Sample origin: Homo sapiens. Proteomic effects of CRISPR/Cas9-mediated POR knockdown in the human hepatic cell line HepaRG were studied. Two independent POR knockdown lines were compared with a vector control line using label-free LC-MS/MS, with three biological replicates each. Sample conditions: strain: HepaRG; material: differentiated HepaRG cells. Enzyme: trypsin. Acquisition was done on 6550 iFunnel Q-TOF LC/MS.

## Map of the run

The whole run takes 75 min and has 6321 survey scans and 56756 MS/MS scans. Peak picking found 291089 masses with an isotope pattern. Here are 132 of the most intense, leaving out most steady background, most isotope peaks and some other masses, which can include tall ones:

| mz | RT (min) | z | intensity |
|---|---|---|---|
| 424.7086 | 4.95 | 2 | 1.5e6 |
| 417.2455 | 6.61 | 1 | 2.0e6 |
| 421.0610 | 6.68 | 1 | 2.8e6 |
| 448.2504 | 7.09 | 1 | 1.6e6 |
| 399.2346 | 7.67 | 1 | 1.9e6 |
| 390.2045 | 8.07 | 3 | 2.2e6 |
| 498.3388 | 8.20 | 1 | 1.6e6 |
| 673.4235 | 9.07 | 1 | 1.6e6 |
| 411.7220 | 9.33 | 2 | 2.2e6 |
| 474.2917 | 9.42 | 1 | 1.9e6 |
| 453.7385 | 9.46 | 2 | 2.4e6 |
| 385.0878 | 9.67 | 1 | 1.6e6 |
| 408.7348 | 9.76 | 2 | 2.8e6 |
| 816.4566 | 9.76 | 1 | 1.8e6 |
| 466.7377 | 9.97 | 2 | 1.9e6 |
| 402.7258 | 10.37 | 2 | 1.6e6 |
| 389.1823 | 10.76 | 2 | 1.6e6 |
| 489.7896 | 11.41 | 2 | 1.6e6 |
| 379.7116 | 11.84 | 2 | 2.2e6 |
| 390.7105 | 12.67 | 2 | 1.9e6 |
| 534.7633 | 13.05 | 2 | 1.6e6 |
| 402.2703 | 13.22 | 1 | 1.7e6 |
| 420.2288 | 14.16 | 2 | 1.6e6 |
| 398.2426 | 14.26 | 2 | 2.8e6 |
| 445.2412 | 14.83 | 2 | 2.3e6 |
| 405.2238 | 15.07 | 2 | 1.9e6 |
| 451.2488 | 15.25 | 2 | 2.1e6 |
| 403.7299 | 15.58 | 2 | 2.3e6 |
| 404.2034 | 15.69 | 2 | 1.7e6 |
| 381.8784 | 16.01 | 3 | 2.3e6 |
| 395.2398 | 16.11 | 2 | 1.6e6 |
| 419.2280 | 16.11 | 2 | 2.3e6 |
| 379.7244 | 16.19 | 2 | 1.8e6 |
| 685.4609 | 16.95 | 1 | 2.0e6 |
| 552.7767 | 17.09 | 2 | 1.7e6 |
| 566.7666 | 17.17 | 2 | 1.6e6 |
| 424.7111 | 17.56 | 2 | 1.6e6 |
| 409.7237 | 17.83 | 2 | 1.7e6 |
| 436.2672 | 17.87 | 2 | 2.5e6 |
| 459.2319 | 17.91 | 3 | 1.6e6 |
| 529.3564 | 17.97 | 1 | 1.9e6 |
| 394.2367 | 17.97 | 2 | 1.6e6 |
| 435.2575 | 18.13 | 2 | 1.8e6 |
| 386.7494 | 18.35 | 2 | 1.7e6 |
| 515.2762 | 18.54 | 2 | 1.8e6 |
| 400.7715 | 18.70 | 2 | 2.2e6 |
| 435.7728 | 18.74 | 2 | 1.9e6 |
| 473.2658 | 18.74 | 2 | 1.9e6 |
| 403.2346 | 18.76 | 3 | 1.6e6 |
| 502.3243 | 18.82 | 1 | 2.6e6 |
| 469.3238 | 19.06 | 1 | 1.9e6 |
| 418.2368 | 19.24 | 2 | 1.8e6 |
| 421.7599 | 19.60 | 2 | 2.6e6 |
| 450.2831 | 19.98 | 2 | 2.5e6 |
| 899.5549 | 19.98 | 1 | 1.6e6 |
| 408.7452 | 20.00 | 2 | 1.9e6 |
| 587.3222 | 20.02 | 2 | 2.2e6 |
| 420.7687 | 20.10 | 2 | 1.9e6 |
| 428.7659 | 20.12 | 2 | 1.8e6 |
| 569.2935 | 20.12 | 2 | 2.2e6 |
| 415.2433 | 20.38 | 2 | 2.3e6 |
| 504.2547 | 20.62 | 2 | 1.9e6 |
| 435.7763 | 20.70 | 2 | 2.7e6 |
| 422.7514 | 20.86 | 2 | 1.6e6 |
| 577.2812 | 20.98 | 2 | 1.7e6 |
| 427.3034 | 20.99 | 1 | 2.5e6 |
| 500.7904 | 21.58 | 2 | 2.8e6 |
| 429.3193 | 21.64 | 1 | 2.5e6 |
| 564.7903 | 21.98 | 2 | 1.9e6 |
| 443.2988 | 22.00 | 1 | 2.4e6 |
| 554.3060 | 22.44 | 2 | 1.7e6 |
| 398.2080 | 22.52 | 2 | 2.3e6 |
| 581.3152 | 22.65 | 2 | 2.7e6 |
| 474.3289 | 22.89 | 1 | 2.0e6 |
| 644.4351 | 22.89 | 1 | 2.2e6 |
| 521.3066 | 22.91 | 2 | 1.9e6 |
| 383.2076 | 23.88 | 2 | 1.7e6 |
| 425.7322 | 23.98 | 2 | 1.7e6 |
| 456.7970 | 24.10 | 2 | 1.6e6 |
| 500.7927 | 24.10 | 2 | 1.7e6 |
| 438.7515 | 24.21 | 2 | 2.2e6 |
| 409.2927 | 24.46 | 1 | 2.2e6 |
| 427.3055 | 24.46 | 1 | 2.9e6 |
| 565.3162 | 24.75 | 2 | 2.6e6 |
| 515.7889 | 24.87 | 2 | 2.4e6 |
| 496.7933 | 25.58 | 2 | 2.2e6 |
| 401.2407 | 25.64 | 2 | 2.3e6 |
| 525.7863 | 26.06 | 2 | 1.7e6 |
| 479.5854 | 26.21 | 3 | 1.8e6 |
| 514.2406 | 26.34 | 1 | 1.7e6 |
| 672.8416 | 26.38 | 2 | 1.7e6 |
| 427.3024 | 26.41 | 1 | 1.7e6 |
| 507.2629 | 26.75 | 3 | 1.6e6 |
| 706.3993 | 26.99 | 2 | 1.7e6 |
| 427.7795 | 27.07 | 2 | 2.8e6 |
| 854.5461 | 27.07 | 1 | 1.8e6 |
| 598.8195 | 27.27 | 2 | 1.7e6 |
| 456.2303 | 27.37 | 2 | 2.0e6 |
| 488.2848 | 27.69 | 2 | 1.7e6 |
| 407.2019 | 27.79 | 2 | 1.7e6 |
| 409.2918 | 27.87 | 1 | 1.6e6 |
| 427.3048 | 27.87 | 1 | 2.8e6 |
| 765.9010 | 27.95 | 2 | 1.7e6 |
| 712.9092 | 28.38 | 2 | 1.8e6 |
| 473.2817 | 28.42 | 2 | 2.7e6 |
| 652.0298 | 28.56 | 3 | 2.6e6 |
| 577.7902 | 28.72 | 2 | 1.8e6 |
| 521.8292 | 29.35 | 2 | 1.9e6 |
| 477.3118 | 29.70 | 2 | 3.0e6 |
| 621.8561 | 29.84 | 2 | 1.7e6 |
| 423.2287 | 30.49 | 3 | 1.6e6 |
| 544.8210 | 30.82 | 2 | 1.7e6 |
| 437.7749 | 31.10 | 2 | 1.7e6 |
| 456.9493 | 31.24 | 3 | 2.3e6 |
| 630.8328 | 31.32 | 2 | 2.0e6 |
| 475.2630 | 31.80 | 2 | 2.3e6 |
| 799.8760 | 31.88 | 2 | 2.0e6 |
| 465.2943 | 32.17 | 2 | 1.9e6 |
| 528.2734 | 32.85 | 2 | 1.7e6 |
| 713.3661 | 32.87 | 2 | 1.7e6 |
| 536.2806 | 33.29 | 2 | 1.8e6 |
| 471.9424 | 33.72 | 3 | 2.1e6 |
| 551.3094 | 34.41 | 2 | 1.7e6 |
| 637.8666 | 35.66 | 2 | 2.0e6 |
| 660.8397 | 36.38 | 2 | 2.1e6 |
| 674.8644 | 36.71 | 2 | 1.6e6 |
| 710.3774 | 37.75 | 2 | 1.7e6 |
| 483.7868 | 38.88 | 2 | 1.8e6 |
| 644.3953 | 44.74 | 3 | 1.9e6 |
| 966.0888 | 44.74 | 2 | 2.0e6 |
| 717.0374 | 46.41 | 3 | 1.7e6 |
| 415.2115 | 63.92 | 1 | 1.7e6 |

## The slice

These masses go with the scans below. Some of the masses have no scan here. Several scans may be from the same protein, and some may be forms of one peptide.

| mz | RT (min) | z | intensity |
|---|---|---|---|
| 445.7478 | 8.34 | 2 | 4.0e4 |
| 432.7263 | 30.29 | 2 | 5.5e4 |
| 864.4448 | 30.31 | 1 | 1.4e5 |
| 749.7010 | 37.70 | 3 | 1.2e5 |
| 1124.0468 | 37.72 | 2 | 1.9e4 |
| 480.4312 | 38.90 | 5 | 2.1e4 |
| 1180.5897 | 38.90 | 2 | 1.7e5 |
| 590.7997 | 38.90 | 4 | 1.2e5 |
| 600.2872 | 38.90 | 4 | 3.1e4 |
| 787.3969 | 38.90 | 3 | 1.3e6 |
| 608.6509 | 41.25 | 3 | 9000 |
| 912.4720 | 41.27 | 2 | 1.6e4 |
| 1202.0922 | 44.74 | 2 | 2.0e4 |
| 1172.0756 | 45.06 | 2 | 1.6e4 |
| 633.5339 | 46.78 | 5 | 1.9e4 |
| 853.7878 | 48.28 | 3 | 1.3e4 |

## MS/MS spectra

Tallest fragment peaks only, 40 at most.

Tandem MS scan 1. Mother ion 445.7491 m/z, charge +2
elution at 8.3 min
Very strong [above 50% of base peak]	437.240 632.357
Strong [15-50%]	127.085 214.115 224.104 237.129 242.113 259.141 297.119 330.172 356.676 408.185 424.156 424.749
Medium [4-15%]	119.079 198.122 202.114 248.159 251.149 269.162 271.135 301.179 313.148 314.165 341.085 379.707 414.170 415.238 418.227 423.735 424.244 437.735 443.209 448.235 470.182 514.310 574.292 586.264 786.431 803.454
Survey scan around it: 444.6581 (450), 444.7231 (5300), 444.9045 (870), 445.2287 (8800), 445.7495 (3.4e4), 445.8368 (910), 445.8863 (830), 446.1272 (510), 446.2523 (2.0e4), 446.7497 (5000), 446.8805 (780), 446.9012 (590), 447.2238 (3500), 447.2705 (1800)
Interpretation: SK[+43.0058]ALEATK
Est. probability: 80%
Not ruled out: [+43.0058]-SKALEATK, probability 10%
The doubt is over which residue is modified.
Fragment ions under the best match:
248.16,y2 +TK
448.24,y4 +EA
632.36,y6 +AL
803.45,y7 +K[+43.0058]
259.14,b2 +SK[+43.0058]
330.17,b3 +A
301.18,y3-H2O
786.43,y7-NH3
242.11,b2-NH3
313.15,b3-NH3
437.24,parent-NH3++

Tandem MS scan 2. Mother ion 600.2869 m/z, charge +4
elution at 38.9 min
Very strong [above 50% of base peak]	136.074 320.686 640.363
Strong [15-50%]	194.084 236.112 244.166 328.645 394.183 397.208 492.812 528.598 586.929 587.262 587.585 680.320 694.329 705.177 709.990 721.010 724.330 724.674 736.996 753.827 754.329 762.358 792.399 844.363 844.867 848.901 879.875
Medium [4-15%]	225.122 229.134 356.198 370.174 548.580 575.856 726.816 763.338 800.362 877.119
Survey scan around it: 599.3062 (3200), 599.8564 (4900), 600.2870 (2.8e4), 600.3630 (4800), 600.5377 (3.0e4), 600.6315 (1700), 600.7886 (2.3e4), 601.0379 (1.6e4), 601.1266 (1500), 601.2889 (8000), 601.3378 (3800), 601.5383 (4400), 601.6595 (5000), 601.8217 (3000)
Interpretation: unknown

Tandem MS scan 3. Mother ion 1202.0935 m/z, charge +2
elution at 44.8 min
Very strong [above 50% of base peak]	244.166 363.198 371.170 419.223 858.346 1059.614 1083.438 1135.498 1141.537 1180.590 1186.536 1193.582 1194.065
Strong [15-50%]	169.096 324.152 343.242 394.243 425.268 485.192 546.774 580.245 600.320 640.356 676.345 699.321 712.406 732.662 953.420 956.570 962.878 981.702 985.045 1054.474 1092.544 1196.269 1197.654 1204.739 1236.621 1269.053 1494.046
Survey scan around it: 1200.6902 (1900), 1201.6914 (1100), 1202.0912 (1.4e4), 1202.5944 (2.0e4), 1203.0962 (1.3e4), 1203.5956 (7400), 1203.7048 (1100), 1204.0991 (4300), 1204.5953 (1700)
Interpretation: [+43.0058]-LNDGHFMPVLGFGTYAPAEVPK
Est. probability: 30%
Not ruled out: nothing close
Fragment ions:
244.17,y2 +PK
640.36,y6
1236.62,y12
580.25,b5
858.35,b7 +FM
1054.47,b9 +PV
1193.58,parent-NH3++

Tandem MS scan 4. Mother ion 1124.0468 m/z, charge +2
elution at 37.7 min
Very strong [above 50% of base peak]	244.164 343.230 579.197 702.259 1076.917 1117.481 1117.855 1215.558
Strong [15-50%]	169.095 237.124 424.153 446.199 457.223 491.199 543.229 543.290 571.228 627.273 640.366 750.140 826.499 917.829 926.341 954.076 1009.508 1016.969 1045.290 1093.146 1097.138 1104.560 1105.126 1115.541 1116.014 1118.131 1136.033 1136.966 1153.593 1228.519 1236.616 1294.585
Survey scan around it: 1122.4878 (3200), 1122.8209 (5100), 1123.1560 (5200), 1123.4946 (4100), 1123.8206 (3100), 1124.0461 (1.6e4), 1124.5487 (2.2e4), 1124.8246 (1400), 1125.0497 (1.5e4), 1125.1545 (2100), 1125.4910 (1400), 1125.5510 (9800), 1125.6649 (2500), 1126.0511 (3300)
Interpretation: NDGHFMPVLGFGTYAPAEVPK
Est. probability: 90%
Not ruled out: nothing close
Fragment ions:
244.16,y2 +PK
343.23,y3 +V
640.37,y6 +PAE
1236.62,y12
1009.51,y19++
424.15,b4
571.23,b5 +F
702.26,b6 +M
1215.56,b11
543.23,a5
1115.54,parent-NH3++

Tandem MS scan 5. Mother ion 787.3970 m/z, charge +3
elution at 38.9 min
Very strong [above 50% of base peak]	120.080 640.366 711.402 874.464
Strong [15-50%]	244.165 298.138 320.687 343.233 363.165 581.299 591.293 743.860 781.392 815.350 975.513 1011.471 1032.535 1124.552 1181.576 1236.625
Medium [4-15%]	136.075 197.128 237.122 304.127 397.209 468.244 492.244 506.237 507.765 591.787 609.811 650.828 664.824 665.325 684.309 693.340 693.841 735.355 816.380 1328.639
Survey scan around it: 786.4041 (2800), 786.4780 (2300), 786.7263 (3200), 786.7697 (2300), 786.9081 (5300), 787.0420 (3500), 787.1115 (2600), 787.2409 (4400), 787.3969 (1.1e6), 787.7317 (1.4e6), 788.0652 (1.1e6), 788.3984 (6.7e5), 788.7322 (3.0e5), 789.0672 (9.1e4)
Against scan 4, the neutral mass is about 113.09 Da heavier. The peaks in common include scan 4's y2, y3, y6 and y12. Shifted by that mass: scan 4's b5 to 684.31 (b6 here), b6 to 815.35 (b7 here), b11 to 1328.64 (b12 here).
Interpretation: LNDGHFMPVLGFGTYAPAEVPK
Est. probability: 99%
Not ruled out: nothing close
Fragment ions:
244.17,y2 +PK
343.23,y3 +V
640.37,y6 +PAE
320.69,y6++
711.40,y7 +A
874.46,y8 +Y
975.51,y9 +T
1032.54,y10 +G
1236.63,y12 +GF
684.31,b6
815.35,b7 +M
1011.47,b9 +PV
506.24,b9++
1124.55,b10 +L
1181.58,b11 +G
591.29,b11++
1328.64,b12 +F
664.82,b12++
693.34,b13++ +G
743.86,b14++ +T
507.77,y10-H2O++
581.30,y11-H2O++
609.81,y12-H2O++
816.38,b15-H2O++
781.39,parent-H2O+++
197.13,int. PV
298.14,int. PAE
363.17,int. GFGT
397.21,int. PAEV
120.08,immonium F
136.08,immonium Y
665.33,b12++ isotope
693.84,b13++ isotope

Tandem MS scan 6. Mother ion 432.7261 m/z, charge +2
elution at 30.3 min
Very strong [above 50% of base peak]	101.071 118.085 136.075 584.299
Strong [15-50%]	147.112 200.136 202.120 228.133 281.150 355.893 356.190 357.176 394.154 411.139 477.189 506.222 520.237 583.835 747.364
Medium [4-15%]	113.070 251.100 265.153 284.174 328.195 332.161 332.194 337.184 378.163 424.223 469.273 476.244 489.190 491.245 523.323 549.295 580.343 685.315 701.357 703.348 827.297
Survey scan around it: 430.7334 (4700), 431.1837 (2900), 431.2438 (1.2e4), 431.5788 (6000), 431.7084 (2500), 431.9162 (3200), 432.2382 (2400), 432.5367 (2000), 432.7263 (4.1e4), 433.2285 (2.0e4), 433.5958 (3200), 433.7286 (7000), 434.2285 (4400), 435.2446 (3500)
Interpretation: NLQLDYV
Est. probability: 95%
Not ruled out: nothing close
Fragment ions:
118.09,y1 +V
281.15,y2 +Y
228.13,b2 +NL
356.19,b3 +Q
469.27,b4 +L
584.30,b5 +D
747.36,b6 +Y
378.16,y3-H2O
491.25,y4-H2O
200.14,a2
328.20,a3
357.18,int. QLD
520.24,int. QLDY
101.07,immonium Q
136.08,immonium Y

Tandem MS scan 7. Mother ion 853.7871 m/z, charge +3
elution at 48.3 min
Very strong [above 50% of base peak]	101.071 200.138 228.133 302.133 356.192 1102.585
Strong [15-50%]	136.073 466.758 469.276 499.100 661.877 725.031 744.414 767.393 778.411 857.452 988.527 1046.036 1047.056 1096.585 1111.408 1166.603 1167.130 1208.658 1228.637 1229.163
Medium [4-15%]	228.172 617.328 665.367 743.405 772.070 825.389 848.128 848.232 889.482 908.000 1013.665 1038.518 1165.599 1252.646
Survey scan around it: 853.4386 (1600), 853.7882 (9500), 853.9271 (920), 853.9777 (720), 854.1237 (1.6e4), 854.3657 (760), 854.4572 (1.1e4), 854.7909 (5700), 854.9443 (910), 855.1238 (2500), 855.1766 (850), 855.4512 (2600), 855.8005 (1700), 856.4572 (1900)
Compared with scan 6, this peptide measures about 1694.90 Da heavier. The peaks in common include scan 6's b2, b3 and b4.
Interpretation: NLQLDYVDLYLIHFPVSVKPGE
Est. probability: 90%
Not ruled out: nothing close
Fragment ions:
302.13,y3 +PGE
1096.59,y10
661.88,y12++ +LI
743.41,y13++ +Y
857.45,y15++ +DL
988.53,y17++ +YV
1046.04,y18++ +D
1102.59,y19++ +L
1166.60,y20++ +Q
228.13,b2 +NL
356.19,b3 +Q
469.28,b4 +L
200.14,a2
228.17,int. VK
101.07,immonium Q
136.07,immonium Y

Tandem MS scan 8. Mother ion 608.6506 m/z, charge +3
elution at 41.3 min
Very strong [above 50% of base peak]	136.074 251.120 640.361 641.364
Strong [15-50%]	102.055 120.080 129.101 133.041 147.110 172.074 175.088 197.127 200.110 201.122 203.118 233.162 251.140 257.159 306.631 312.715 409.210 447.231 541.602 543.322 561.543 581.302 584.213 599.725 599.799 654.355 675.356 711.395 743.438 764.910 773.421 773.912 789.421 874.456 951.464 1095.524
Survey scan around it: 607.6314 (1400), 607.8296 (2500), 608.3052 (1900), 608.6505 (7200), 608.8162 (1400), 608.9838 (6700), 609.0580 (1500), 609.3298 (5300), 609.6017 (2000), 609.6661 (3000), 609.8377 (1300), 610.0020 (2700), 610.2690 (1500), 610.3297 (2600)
Relative to scan 5, the neutral mass is about 536.24 Da lighter. The peaks in common include that scan's y6, y7 and y8.
Interpretation: FMPVLGFGTYAPAEVPK
Est. probability: 90%
Not ruled out: nothing close
Fragment ions:
147.11,y1 +K
543.32,y5
640.36,y6 +P
711.40,y7 +A
874.46,y8 +Y
675.36,y13++
773.42,y15++ +PV
129.10,y1-H2O
581.30,y11-H2O++
764.91,y15-NH3++
1095.52,b10-H2O
251.12,a2
102.06,immonium E
120.08,immonium F
136.07,immonium Y

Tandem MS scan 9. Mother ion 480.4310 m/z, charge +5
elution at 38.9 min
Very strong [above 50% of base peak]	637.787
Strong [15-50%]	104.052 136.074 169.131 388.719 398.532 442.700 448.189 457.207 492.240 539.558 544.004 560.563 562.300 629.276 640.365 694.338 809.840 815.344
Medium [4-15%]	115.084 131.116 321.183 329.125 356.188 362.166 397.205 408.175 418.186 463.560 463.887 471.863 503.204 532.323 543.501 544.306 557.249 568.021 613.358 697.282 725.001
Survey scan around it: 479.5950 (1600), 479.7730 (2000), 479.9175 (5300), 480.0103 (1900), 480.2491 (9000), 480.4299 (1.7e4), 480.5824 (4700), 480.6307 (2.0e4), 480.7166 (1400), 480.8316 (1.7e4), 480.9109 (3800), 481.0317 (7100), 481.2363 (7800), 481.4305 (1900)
Interpretation: unidentified

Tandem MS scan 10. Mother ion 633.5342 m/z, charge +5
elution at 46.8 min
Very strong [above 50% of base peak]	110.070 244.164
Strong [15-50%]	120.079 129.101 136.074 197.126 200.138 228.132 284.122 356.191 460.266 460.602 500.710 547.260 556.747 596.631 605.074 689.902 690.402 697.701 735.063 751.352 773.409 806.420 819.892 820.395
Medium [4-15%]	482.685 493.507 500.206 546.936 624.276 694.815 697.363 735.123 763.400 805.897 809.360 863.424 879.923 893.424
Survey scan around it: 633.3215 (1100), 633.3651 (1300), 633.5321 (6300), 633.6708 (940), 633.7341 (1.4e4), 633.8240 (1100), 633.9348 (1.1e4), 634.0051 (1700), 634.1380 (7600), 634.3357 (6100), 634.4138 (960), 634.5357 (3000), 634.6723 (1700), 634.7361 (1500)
Interpretation: NLQLDYVDLYLIHFPVSVKPGEEVIPK + a calcium ion in place of two protons (+37.947 Da) (site open)
Est. probability: 40%
Not ruled out: nothing close
Fragment ions:
244.16,y2 +PK
689.90,y13++
460.27,y13+++
773.41,y20+++
806.42,y21+++ +V
228.13,b2 +NL
356.19,b3 +Q
819.89,b13++
893.42,b14++ +F
129.10,y1-H2O
697.36,y6-NH3
200.14,a2
197.13,int. PV
284.12,int. PGE
110.07,immonium H
120.08,immonium F
136.07,immonium Y
460.60,y13+++ isotope
690.40,y13++ isotope
820.40,b13++ isotope

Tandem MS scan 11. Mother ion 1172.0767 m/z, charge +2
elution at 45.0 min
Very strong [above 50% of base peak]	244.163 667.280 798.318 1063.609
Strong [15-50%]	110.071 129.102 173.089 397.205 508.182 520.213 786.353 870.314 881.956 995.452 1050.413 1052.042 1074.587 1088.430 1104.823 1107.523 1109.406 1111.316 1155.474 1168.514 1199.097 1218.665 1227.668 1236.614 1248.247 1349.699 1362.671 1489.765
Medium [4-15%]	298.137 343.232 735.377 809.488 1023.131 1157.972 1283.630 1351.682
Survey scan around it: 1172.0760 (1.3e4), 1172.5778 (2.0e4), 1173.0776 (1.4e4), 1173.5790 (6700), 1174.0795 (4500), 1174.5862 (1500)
Interpretation: LN[-17.0265]DGHFMPVLGFGTYAPAEVPK
Est. probability: 35%
Not ruled out: nothing close
Fragment ions:
244.16,y2 +PK
343.23,y3 +V
1236.61,y12
1349.70,y13 +L
520.21,b5
667.28,b6 +F
798.32,b7 +M
1107.52,b10 +PVL
129.10,y1-H2O
298.14,a3
397.21,int. PAEV
110.07,immonium H

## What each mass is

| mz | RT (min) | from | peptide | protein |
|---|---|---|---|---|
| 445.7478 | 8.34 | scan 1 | SK[+43.0058]ALEATK (site uncertain) | AKR1C1 |
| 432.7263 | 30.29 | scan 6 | NLQLDYV | AKR1C1 (or a close relative) |
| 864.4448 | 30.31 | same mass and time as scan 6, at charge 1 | NLQLDYV | AKR1C1 (or a close relative) |
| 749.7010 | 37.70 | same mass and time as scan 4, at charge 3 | NDGHFMPVLGFGTYAPAEVPK | AKR1C1 (or a close relative) |
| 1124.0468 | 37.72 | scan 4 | NDGHFMPVLGFGTYAPAEVPK | AKR1C1 (or a close relative) |
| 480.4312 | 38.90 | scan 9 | unassigned | - |
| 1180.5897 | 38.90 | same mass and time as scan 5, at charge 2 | LNDGHFMPVLGFGTYAPAEVPK | AKR1C1 (or a close relative) |
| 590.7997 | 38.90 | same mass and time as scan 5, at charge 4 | LNDGHFMPVLGFGTYAPAEVPK | AKR1C1 (or a close relative) |
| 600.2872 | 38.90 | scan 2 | unassigned | - |
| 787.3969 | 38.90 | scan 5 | LNDGHFMPVLGFGTYAPAEVPK | AKR1C1 (or a close relative) |
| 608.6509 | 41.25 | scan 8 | FMPVLGFGTYAPAEVPK | AKR1C1 (or a close relative) |
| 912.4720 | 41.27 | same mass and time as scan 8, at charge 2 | FMPVLGFGTYAPAEVPK | AKR1C1 (or a close relative) |
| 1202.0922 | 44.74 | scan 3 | [+43.0058]-LNDGHFMPVLGFGTYAPAEVPK (only a guess) | AKR1C1 (or a close relative), if the peptide is right |
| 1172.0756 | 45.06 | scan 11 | LN[-17.0265]DGHFMPVLGFGTYAPAEVPK (only a guess) | AKR1C1 (or a close relative), if the peptide is right |
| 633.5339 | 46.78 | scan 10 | NLQLDYVDLYLIHFPVSVKPGEEVIPK with a calcium ion in place of two protons (+37.947 Da) (unlocalised) (only a guess) | AKR1C1 (or a close relative), if the peptide is right |
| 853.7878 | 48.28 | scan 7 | NLQLDYVDLYLIHFPVSVKPGE | AKR1C1 (or a close relative) |

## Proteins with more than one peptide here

- Scans 1, 4, 5, 6, 7 and 8: 6 peptides of Aldo-keto reductase family 1 member C1 (AKR1C1, Q04828). These scans cover residues 10-39 and 105-126 of its 323 residues. 5 of the peptides could also come from a close relative. Scans 3, 10 and 11 may belong here too.